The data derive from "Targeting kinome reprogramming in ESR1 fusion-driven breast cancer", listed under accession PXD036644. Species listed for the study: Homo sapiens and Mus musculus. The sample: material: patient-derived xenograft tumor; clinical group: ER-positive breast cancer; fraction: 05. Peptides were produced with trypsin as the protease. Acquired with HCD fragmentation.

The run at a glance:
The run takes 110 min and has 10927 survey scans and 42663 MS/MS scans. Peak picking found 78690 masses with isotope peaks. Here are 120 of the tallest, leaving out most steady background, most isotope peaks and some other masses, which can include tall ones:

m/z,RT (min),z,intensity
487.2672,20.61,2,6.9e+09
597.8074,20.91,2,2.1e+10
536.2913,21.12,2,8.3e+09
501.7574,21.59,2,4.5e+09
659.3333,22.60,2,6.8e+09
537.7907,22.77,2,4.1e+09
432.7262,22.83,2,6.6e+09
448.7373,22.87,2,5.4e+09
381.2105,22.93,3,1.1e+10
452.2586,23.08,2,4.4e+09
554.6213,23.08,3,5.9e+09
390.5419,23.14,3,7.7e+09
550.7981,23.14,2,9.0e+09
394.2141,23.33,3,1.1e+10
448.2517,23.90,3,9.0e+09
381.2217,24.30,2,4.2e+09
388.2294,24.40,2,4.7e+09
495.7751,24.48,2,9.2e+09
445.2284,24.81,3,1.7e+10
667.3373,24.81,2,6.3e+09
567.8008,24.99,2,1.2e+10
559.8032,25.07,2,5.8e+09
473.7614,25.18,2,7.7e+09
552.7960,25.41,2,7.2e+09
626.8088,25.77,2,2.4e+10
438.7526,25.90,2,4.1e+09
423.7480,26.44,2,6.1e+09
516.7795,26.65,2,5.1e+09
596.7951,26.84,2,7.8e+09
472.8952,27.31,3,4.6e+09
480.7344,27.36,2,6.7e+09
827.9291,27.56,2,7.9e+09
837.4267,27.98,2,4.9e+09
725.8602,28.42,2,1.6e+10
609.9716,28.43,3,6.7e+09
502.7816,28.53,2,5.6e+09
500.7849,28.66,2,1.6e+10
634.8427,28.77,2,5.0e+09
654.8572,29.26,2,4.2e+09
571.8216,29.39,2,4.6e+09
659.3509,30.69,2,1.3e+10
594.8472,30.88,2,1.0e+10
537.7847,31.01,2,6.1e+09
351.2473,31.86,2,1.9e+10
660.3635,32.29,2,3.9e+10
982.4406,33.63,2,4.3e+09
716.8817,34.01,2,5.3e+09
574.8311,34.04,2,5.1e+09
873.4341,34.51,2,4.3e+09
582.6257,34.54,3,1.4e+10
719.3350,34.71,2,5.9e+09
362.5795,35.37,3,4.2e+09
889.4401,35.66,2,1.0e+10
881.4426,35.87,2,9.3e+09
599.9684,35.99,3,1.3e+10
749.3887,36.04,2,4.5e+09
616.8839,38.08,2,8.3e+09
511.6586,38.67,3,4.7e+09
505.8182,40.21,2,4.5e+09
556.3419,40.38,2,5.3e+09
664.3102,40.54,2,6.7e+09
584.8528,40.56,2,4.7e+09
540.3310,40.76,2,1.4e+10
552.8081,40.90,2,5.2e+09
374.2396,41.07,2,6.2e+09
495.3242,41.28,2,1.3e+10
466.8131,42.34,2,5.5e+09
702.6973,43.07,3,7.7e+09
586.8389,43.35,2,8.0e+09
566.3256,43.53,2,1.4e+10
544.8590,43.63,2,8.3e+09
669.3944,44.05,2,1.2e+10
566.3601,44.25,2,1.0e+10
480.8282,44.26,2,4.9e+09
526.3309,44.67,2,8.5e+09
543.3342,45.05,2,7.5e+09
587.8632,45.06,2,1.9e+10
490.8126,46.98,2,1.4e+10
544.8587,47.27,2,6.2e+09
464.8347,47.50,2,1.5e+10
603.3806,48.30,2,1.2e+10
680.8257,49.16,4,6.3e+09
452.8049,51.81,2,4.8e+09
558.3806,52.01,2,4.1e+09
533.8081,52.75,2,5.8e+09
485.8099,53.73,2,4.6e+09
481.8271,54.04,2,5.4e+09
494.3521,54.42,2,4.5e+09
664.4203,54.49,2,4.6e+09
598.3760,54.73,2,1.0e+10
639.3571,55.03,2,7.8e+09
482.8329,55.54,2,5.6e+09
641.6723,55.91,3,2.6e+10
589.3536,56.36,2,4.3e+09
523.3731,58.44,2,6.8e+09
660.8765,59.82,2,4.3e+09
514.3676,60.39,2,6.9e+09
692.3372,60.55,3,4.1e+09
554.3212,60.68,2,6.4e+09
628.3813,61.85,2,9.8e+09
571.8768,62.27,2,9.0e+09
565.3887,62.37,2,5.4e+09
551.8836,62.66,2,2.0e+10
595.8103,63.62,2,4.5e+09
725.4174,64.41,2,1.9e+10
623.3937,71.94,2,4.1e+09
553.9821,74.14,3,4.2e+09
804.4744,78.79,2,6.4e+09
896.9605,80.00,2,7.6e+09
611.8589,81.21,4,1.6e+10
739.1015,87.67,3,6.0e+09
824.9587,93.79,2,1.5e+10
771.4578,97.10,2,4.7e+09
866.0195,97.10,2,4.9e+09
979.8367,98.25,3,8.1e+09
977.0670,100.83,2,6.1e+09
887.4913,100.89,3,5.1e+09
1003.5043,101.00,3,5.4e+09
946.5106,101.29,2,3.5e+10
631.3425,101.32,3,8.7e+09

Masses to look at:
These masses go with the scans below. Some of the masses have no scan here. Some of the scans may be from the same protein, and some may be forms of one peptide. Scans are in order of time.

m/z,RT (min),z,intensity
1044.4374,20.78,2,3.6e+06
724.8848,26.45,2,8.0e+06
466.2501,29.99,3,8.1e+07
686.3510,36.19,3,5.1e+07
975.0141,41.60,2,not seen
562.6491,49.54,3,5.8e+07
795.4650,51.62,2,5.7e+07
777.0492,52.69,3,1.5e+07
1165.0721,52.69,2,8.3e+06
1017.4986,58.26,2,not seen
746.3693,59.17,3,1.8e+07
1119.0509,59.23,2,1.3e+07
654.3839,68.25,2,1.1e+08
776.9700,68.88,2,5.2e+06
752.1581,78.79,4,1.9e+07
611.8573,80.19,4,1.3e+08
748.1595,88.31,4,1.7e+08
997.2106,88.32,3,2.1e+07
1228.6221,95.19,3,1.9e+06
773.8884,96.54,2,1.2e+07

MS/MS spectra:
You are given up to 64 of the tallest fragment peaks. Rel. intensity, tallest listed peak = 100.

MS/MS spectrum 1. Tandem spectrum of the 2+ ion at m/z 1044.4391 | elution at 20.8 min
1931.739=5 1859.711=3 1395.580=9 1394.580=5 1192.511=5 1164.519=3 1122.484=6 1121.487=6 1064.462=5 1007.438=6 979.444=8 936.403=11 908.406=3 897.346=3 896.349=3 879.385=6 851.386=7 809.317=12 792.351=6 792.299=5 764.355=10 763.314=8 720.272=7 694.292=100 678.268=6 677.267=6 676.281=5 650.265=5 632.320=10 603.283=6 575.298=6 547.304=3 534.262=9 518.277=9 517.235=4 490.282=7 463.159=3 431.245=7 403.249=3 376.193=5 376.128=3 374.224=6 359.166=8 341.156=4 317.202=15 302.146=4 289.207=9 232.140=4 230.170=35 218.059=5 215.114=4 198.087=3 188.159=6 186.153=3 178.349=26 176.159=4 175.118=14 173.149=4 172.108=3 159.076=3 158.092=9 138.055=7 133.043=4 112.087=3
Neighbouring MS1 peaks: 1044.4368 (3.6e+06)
Marked peaks:
ion	m/z
imm. R-NH3	112.087
imm. C(cam)	133.043
y1-NH3	158.092
int(AS)	159.076
y1	175.118
y2-NH3	215.114
int(GC(+57.02))	218.059
tag ion	230.170
y2	232.140
a1	289.207
y3-NH3	302.146
b1	317.202
y4-NH3	359.166
b2	374.224
int(C(+57.02)SGA)	376.128
y4	376.193
a3	403.249
b3	431.245
a4	490.282
y6-NH3	517.235
b4	518.277
y6	534.262
a5	547.304
b5	575.298
b6	632.320
y7-H2O	676.281
y7-NH3	677.267
y7	694.292
y16-NH3^2	720.272
a7	764.355
y8-NH3	792.299
b7	792.351
y8	809.317
a8	851.386
b8	879.385
y9	896.349
y9 13C	897.346
a9	908.406
b9	936.403
a10	979.444
b10	1007.438
b11	1064.462
b12	1121.487
b12 13C	1122.484
a13	1164.519
b13	1192.511
b15	1394.580
b15 13C	1395.580
Interpretation: (+229.16)-SGGSGGC(+57.02)SGAGGASN(+0.98)C(+57.02)GTGSGR - 0.99

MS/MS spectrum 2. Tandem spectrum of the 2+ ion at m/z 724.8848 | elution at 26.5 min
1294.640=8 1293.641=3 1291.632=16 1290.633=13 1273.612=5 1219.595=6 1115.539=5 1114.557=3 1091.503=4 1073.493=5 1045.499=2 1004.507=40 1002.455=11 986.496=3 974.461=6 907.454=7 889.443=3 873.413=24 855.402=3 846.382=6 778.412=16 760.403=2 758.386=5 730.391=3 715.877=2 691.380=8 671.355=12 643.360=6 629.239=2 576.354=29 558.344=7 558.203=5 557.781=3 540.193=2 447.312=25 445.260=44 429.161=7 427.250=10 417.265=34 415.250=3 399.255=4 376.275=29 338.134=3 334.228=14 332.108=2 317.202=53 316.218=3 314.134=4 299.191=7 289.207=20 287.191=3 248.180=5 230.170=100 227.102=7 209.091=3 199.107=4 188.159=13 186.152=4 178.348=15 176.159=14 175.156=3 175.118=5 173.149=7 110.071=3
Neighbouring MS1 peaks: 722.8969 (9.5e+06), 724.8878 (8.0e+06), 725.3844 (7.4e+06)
Marked peaks:
ion	m/z
int(PE-CO)	199.107
int(PE-H2O)	209.091
int(PE)	227.102
tag ion	230.170
a1	289.207
int(PES)	314.134
b1	317.202
int(ESD)	332.108
y1	376.275
a2	417.265
b2-H2O	427.250
int(PESD)	429.161
b2	445.260
y2	447.312
y8-H2O^2	557.781
int(PESDE)	558.203
y3-H2O	558.344
y3	576.354
int(PESDEA)	629.239
a4	643.360
b4	671.355
y4	691.380
prec-H2O^2	715.877
a5	730.391
b5	758.386
y5-H2O	760.403
y5	778.412
b6-H2O	855.402
b6	873.413
y6-H2O	889.443
y6	907.454
a7	974.461
y7-H2O	986.496
b7	1002.455
y7	1004.507
a8	1045.499
b8	1073.493
y8-H2O	1114.557
y8-NH3	1115.539
Interpretation: (+229.16)-SQPESDEAK(+229.16) - 0.99

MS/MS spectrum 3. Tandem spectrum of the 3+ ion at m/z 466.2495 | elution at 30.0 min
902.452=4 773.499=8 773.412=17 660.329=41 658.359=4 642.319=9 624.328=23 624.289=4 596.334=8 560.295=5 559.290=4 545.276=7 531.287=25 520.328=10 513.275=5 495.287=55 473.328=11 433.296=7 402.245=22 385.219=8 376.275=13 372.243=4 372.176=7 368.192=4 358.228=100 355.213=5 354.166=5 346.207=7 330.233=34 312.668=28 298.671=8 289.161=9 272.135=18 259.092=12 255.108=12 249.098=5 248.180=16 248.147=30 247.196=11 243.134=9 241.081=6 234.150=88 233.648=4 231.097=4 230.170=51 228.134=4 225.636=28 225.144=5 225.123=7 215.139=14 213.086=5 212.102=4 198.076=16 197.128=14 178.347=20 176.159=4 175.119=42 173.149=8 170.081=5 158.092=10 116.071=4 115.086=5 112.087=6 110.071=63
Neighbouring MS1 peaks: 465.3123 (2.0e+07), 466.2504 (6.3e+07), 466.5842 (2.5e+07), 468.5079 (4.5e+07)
Marked peaks:
ion	m/z
imm. H	110.071
imm. R-NH3	112.087
y1-NH3	158.092
y1	175.119
int(EI-CO)	215.139
int(EI-H2O)	225.123
int(LN)	228.134
tag ion	230.170
int(EE-CO)	231.097
int(EE-H2O)	241.081
int(EI)	243.134
b2^2	248.147
int(EE)	259.092
y2-NH3	272.135
y2	289.161
b3^2	312.668
a1	330.233
int(EIE-H2O)	354.166
b1	358.228
int(EIE)	372.176
y3-NH3	385.219
y3	402.245
b2	495.287
y4-H2O	513.275
y4	531.287
a3	596.334
b3	624.328
y5-H2O	642.319
y5	660.329
y6	773.412
y7	902.452
Interpretation: (+229.16)-QHEIEELNR - 0.99

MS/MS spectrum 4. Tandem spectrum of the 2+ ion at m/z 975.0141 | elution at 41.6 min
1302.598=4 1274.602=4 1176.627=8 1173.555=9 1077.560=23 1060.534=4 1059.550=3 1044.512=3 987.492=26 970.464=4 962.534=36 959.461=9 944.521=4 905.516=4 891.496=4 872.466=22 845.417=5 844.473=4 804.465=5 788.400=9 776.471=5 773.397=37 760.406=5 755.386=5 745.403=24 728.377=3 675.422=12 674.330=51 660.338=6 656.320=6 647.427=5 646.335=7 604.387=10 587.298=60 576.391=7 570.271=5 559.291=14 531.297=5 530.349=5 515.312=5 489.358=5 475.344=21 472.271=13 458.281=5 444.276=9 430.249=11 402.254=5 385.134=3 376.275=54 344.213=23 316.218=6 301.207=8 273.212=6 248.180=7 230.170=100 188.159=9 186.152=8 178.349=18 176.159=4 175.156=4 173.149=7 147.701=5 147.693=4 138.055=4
Marked peaks:
ion	m/z
tag ion	230.170
a1	273.212
b1	301.207
y1	376.275
a2	402.254
b2	430.249
y2	489.358
a3	531.297
b3	559.291
y3	576.391
y4	647.427
b4	660.338
a5	760.406
y5	776.471
b5	788.400
b6	845.417
y6	891.496
b7	959.461
b9	1173.555
a10	1274.602
b10	1302.598
Interpretation: (+229.16)-AEETQGNVDEASLK(+229.16) - 0.99
Likely also present: (+229.16)-NQDSVVNGTEAEVK(+229.16), charge 2, m/z 974.52; its peaks: b2 472.271, y2 475.344, b3 587.298, y3 604.387, b4 674.330, y4 675.422, b5 773.397, y5 804.465, b6 872.466, y6 905.516, y7 962.534

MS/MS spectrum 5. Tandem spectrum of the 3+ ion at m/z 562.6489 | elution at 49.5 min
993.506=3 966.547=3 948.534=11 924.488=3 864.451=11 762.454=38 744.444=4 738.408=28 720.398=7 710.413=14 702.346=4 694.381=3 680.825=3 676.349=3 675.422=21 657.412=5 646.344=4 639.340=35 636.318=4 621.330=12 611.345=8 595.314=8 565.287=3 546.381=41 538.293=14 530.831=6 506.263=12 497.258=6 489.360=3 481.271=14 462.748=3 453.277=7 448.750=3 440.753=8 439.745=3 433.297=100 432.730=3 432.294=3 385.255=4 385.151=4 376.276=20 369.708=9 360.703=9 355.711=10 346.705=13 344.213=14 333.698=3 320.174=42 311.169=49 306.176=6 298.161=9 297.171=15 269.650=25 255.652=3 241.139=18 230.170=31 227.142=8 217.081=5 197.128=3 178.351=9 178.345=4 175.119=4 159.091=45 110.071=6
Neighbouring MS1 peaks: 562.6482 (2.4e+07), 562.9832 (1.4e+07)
Marked peaks:
ion	m/z
imm. H	110.071
imm. W	159.091
int(SE)	217.081
tag ion	230.170
b2^2	241.139
b3^2	269.650
b4-H2O^2	311.169
b4^2	320.174
b1	344.213
b5-H2O^2	360.703
b5^2	369.708
y1	376.276
y2	433.297
a2	453.277
b6^2	462.748
b2	481.271
b7-H2O^2	497.258
b7^2	506.263
b3	538.293
y3	546.381
a4	611.345
b4-H2O	621.330
b4	639.340
y4-H2O	657.412
y4	675.422
a5	710.413
b5-H2O	720.398
b5	738.408
y5-H2O	744.444
y5	762.454
b6	924.488
y6	948.534
b7-H2O	993.506
Interpretation: (+229.16)-NHGTVWSEIGK(+229.16) - 0.99

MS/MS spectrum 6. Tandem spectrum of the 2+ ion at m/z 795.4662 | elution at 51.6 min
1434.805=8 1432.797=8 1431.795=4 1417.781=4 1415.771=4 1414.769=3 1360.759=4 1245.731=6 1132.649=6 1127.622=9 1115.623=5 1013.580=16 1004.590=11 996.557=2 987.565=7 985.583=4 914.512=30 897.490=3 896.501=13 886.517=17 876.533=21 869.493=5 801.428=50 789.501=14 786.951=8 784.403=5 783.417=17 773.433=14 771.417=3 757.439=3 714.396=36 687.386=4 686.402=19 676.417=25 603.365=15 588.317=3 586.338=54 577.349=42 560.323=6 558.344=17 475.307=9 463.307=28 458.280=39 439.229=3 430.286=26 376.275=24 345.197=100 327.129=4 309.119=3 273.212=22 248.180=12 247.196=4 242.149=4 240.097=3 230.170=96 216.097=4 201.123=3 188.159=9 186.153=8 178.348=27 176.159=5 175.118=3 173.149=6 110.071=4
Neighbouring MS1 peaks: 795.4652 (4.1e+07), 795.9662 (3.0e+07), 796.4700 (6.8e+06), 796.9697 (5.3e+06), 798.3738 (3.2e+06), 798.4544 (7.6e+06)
Marked peaks:
ion	m/z
int(SL)	201.123
int(QS)	216.097
tag ion	230.170
int(LQ)	242.149
b1	345.197
y1	376.275
a2	430.286
b2	458.280
y2	463.307
a3	558.344
y3-NH3	560.323
y3	577.349
b3	586.338
y4	676.417
a4	686.402
b4	714.396
a5	773.433
b5-H2O	783.417
b5-NH3	784.403
prec-NH3^2	786.951
y5	789.501
b5	801.428
y6	876.533
a6	886.517
b6-H2O	896.501
b6-NH3	897.490
b6	914.512
a7	985.583
y7-NH3	987.565
b7-NH3	996.557
y7	1004.590
b7	1013.580
y8-NH3	1115.623
b8	1127.622
y8	1132.649
y9	1245.731
Interpretation: (+229.16)-DLQQSLVNSK(+229.16) - 0.99

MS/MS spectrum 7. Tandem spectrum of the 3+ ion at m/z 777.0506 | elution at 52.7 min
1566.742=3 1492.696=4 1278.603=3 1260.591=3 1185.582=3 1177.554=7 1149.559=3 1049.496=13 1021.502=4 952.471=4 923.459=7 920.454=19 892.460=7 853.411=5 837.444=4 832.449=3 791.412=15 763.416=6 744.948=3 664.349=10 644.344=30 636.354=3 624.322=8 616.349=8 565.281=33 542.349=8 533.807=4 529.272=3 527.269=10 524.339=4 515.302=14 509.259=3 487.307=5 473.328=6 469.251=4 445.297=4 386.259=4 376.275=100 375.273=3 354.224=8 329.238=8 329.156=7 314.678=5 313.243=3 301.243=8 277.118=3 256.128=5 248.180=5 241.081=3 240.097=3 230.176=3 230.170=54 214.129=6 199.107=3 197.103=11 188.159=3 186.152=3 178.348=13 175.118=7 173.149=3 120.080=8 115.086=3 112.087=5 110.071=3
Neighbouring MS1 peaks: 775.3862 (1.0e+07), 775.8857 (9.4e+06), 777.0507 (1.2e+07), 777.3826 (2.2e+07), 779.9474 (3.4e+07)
Marked peaks:
ion	m/z
imm. R-NH3	112.087
imm. F	120.080
int(GR)	214.129
tag ion	230.170
int(EF)	277.118
a1	301.243
int(DGR)	329.156
b1	329.238
y1	376.275
b2	386.259
a3	487.307
y2-H2O	509.259
b3	515.302
y2	527.269
a4	616.349
y3	624.322
b4	644.344
a5	763.416
b5	791.412
y5	837.444
b13^2	853.411
a6	892.460
b6	920.454
y6	952.471
a7	1021.502
b7	1049.496
a8	1149.559
b8	1177.554
b9-H2O	1260.591
b9	1278.603
b11	1492.696
Interpretation: (+229.16)-VGEEFEEQTVDGRPC(+47.98)K(+229.16) - 0.90

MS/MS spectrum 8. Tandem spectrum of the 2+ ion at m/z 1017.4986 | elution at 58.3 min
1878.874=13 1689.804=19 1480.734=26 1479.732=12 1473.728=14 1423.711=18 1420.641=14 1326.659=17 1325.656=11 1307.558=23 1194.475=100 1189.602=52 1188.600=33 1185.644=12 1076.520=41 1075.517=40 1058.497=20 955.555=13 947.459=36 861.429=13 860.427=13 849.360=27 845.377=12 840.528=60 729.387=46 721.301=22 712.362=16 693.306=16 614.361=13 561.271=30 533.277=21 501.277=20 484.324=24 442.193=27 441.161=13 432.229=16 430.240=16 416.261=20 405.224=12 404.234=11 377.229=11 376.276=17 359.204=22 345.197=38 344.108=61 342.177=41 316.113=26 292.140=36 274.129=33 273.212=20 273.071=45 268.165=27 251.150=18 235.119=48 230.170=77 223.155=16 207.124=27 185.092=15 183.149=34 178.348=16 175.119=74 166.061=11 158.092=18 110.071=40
Marked peaks:
ion	m/z
y1-NH3	158.092
y1	175.119
tag ion	230.170
y3-NH3	342.177
b1	345.197
y3	359.204
a2	404.234
y4	430.240
b2	432.229
y5	501.277
a3	533.277
b3	561.271
y6	614.361
a4	693.306
b4	721.301
y8	840.528
b5	849.360
y9	955.555
y11	1185.644
b8	1194.475
b9	1307.558
b10	1420.641
y13	1473.728
y15	1689.804
Interpretation: (+229.16)-DSEC(+57.02)QTEDILIAAPSR - 0.99

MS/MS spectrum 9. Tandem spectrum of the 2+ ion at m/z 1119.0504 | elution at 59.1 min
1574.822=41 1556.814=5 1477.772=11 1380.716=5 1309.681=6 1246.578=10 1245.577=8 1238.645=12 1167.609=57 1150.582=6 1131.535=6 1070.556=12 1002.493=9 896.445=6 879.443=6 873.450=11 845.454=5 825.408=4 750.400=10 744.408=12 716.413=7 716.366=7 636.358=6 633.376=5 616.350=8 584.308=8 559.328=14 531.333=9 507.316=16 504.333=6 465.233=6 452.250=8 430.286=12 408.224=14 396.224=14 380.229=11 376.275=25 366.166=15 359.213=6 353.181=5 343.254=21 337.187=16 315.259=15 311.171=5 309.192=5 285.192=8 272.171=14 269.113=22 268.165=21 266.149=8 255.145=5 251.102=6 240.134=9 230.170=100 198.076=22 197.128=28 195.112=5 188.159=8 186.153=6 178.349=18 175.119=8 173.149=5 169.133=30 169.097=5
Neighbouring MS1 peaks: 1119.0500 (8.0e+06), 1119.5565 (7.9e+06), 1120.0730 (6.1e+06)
Marked peaks:
ion	m/z
tag ion	230.170
a1	315.259
b1	343.254
y1	376.275
b2	430.286
y2	507.316
a3	531.333
b3	559.328
b4	616.350
y3	636.358
a5	716.413
b5	744.408
y4	750.400
a6	845.454
b6	873.450
y5	879.443
b7	1002.493
b8	1131.535
b9	1245.577
b9 13C	1246.578
Interpretation: (+229.16)-LSEGQEEENLENEMK(+229.16) - 0.99

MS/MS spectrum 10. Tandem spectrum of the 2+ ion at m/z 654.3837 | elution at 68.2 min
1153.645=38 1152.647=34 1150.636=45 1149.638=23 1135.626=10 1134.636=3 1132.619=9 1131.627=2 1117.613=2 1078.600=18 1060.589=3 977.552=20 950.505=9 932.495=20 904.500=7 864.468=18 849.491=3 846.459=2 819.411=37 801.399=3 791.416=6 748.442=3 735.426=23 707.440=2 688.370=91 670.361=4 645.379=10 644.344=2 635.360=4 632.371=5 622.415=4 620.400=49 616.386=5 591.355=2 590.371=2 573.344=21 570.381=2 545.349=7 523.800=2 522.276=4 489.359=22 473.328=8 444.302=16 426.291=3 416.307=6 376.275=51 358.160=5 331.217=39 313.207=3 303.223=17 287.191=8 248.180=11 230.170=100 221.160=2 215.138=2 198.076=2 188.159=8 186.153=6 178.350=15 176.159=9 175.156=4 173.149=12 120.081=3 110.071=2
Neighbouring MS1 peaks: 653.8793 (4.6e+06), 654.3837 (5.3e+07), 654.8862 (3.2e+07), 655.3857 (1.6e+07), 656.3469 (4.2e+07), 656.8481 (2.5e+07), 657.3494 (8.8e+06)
Marked peaks:
ion	m/z
tag ion	230.170
a1	303.223
b1	331.217
int(LED)	358.160
y1	376.275
a2	416.307
b2-H2O	426.291
b2	444.302
y2	489.359
a3	545.349
b3	573.344
y3	620.400
prec-H2O^2	645.379
b4-H2O	670.361
b4	688.370
y4	735.426
a5	791.416
b5-H2O	801.399
b5	819.411
y5-H2O	846.459
y5	864.468
a6	904.500
b6	932.495
y6	977.552
Interpretation: (+229.16)-TLEDMLK(+229.16) - 0.99

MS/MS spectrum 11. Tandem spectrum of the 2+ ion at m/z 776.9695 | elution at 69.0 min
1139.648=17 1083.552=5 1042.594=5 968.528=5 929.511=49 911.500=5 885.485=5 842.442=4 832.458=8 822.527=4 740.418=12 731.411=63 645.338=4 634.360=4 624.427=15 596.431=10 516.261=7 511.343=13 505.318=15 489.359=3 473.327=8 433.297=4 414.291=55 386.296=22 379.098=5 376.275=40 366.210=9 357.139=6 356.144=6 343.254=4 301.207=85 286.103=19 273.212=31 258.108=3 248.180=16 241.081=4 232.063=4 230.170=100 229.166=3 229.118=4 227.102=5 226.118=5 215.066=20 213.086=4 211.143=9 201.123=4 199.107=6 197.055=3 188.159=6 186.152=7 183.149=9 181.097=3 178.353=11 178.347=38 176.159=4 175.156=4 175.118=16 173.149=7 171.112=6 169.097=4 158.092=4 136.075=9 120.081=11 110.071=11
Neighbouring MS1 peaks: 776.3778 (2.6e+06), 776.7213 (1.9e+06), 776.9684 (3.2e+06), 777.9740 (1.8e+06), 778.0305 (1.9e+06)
Marked peaks:
ion	m/z
int(PT-CO)	171.112
int(PT-H2O)	181.097
int(LP-CO)	183.149
int(PT)	199.107
int(LP)	211.143
int(PE)	227.102
tag ion	230.170
a1	273.212
b1	301.207
int(PEE)	356.144
y1	376.275
a2	386.296
b2	414.291
y2	505.318
b3	511.343
a4	596.431
b4	624.427
y3	634.360
y4	731.411
b6	822.527
y5	832.458
y6-H2O	911.500
y6	929.511
y7	1042.594
y8	1139.648
Interpretation: (+229.16)-ALPLPTPEEK(+229.16) - 0.99

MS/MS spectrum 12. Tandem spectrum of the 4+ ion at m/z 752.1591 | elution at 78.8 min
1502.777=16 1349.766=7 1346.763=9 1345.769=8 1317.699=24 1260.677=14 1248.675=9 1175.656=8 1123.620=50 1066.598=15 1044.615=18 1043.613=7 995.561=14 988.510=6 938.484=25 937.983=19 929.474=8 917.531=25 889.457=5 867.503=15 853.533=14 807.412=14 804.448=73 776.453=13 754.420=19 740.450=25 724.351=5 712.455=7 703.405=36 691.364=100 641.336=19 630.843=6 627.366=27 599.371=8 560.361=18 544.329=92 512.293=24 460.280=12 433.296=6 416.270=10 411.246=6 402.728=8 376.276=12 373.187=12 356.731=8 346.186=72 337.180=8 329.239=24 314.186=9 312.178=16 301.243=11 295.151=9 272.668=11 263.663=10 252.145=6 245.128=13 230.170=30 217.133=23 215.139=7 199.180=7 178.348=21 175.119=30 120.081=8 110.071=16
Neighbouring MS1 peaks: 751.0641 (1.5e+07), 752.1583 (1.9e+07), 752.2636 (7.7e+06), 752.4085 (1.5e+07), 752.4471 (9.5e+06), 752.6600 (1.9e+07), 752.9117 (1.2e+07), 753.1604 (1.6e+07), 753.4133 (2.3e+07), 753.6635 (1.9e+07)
Marked peaks:
ion	m/z
imm. H	110.071
imm. F	120.081
y1	175.119
int(LT)	215.139
int(PF-CO)	217.133
tag ion	230.170
int(PF)	245.128
y6^3	252.145
y2-NH3	295.151
a1	301.243
y2	312.178
b1	329.239
int(PFQ)	373.187
y3	411.246
b2	416.270
y4	512.293
b3	544.329
b4-CH4SO	627.366
y11^2	630.843
y5	641.336
b4	691.364
b5-CH4SO	740.450
y6	754.420
a5	776.453
b5	804.448
y15-NH3^2	807.412
b6-CH4SO	853.533
y7	867.503
y16^2	889.457
b6	917.531
y17-NH3^2	929.474
y17^2	937.983
y17^2 13C	938.484
y18^2	988.510
y8	995.561
y9	1066.598
y10	1123.620
y11	1260.677
y12	1317.699
y14	1502.777
Interpretation: (+229.16)-VSQM(+15.99)LILTPFQGQGHGAQLLETVHR - 0.99

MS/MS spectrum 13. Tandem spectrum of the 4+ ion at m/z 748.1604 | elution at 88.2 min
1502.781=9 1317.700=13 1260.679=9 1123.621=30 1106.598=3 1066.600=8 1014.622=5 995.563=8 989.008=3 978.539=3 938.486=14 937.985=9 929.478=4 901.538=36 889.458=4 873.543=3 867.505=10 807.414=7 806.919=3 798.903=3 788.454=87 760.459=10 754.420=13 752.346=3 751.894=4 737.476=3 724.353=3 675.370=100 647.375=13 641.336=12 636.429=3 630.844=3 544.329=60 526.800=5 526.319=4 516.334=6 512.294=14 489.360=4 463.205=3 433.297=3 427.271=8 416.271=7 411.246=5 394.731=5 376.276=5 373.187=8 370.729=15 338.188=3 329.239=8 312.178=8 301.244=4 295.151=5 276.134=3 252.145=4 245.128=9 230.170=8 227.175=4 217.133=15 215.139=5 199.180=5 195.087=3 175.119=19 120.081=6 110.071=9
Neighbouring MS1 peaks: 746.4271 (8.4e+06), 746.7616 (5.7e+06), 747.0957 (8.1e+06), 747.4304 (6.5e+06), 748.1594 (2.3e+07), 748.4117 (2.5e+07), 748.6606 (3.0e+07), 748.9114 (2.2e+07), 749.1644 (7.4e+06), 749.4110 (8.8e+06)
Compared with scan 12, this peptide measures about 15.99 Da lighter. Shared peaks include scan 12's y9, y10, y11, y11^2, y12, y14, y16^2 and y17^2. Moved by the same mass: that scan's b4 to 675.370, b5 to 788.454, b6 to 901.538.
Marked peaks:
ion	m/z
imm. H	110.071
imm. F	120.081
y1	175.119
int(GH)	195.087
int(LI-CO)	199.180
int(LT)	215.139
int(PF-CO)	217.133
int(LI)	227.175
tag ion	230.170
int(PF)	245.128
y6^3	252.145
int(FQ)	276.134
y2-NH3	295.151
a1	301.244
y2	312.178
b1	329.239
int(PFQ)	373.187
y3	411.246
b2	416.271
y4	512.294
a3	516.334
b3-H2O	526.319
b3	544.329
y11^2	630.844
y5	641.336
a4	647.375
b4	675.370
y14^2	751.894
y6	754.420
a5	760.459
b5	788.454
y15-H2O^2	806.919
y15-NH3^2	807.414
y7	867.505
a6	873.543
y16^2	889.458
b6	901.538
y17-NH3^2	929.478
y17^2	937.985
y17^2 13C	938.486
y8-NH3	978.539
y8	995.563
b7	1014.622
y9	1066.600
y10-NH3	1106.598
y10	1123.621
y11	1260.679
y12	1317.700
y14	1502.781
Interpretation: (+229.16)-VSQMLILTPFQGQGHGAQLLETVHR - 0.99

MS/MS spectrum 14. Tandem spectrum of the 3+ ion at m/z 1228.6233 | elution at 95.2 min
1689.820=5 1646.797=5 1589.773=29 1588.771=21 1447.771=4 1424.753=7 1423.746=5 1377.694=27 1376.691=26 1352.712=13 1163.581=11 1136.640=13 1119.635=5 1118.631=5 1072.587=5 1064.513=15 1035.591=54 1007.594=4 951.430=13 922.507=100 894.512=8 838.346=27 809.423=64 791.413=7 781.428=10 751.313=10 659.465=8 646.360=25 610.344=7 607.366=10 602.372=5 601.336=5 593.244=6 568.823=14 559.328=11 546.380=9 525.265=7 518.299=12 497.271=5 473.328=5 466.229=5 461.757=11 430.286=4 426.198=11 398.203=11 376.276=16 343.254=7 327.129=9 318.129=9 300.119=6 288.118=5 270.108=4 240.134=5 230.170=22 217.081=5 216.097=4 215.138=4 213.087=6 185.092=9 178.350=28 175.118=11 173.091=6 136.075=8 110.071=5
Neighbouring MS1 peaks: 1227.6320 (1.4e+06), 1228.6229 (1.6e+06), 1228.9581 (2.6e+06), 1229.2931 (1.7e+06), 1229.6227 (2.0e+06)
Marked peaks:
ion	m/z
imm. Y	136.075
int(AT)	173.091
y1	175.118
int(PD-CO)	185.092
int(PD)	213.087
int(IT)	215.138
int(AGS)	216.097
int(SE)	217.081
tag ion	230.170
int(PDG)	270.108
y5-H2O^2	288.118
int(TTD-H2O)	300.119
int(TTD)	318.129
int(PDGG)	327.129
b1	343.254
int(PDGGV)	426.198
b2	430.286
int(PDGGVV)	525.265
b3	559.328
y5	593.244
b4	646.360
y7	751.313
a5	781.428
b5-H2O	791.413
b5	809.423
y8	838.346
a6	894.512
b6	922.507
y9	951.430
a7	1007.594
b7	1035.591
y10	1064.513
b8-H2O	1118.631
b8-H2O 13C	1119.635
b8	1136.640
y11	1163.581
b10	1352.712
y14	1376.691
y14 13C	1377.694
b11	1423.746
b11 13C	1424.753
y16	1588.771
y16 13C	1589.773
y17	1689.820
Interpretation: (+229.16)-LSESYLITTDAAGSIATATPDGGVVLISGTGSNC(+57.02)R - 0.99

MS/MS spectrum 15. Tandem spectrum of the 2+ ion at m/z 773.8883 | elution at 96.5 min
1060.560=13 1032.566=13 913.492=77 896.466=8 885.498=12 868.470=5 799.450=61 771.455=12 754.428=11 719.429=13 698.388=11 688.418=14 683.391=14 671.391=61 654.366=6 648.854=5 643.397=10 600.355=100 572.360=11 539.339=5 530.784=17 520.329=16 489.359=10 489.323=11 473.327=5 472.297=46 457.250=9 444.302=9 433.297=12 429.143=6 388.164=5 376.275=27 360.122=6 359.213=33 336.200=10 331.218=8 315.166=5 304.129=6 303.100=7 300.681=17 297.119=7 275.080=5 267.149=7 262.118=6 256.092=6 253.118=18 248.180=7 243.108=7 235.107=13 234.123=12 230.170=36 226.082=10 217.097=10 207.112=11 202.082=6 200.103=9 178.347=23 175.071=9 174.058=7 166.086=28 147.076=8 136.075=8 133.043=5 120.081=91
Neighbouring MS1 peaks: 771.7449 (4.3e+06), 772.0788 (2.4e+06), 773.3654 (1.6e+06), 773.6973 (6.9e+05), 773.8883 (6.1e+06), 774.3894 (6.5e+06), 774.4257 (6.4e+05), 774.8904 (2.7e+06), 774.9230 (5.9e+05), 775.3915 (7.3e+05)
Marked peaks:
ion	m/z
imm. F	120.081
int(SS-CO)	147.076
y1	166.086
int(SS)	175.071
int(QA)	200.103
tag ion	230.170
int(NF-CO)	234.123
y2-H2O	235.107
int(QN)	243.108
y2	253.118
int(NF)	262.118
a1	331.218
b1	359.213
a2	444.302
b2	472.297
a3	572.360
b3	600.355
a4	643.397
b4-NH3	654.366
b4	671.391
a5	771.455
b5	799.450
a6	885.498
b6-NH3	896.466
b6	913.492
a7	1032.566
b7	1060.560
Interpretation: (+229.16)-EIQAQNFFSSF - 0.99

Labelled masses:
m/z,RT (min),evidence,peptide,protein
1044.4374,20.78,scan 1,(+229.16)-SGGSGGC(+57.02)SGAGGASN(+0.98)C(+57.02)GTGSGR,SPCS2
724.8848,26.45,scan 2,(+229.16)-SQPESDEAK(+229.16),NUBPL
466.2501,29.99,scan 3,(+229.16)-QHEIEELNR,AKAP9
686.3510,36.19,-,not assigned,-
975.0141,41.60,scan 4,(+229.16)-AEETQGNVDEASLK(+229.16),NHS
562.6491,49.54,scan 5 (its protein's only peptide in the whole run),(+229.16)-NHGTVWSEIGK(+229.16),CYP20A1 (rests on one peptide)
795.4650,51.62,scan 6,(+229.16)-DLQQSLVNSK(+229.16),AKAP9
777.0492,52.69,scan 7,(+229.16)-VGEEFEEQTVDGRPC(+47.98)K(+229.16),CRABP2
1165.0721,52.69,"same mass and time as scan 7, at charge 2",(+229.16)-VGEEFEEQTVDGRPC(+47.98)K(+229.16),CRABP2
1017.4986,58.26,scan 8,(+229.16)-DSEC(+57.02)QTEDILIAAPSR,NHS
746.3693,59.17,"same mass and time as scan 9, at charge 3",(+229.16)-LSEGQEEENLENEMK(+229.16),RABEP1
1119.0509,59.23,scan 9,(+229.16)-LSEGQEEENLENEMK(+229.16),RABEP1
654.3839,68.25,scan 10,(+229.16)-TLEDMLK(+229.16),AKAP9
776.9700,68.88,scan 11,(+229.16)-ALPLPTPEEK(+229.16),NHS
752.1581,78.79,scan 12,(+229.16)-VSQM(+15.99)LILTPFQGQGHGAQLLETVHR,HAT1
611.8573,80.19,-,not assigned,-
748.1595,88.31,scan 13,(+229.16)-VSQMLILTPFQGQGHGAQLLETVHR,HAT1
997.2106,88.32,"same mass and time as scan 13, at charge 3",(+229.16)-VSQMLILTPFQGQGHGAQLLETVHR,HAT1
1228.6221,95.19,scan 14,(+229.16)-LSESYLITTDAAGSIATATPDGGVVLISGTGSNC(+57.02)R,NAGK
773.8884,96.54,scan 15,(+229.16)-EIQAQNFFSSF,NAGK

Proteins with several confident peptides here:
- Scans 3, 6 and 10: 3 peptides of A-kinase anchor protein 9 (AKAP9, Q99996). These scans cover residues 168-176, 704-713 and 786-792 of its 3907 residues.
- Scans 4, 8 and 11: 3 peptides of Actin remodeling regulator NHS (NHS, Q6T4R5). These scans cover residues 342-351, 446-461 and 1394-1407 of its 1651 residues.
- Scans 14 and 15: 2 peptides of N-acetyl-D-glucosamine kinase (NAGK, Q9UJ70). These scans cover residues 98-132 and 292-302 of its 344 residues.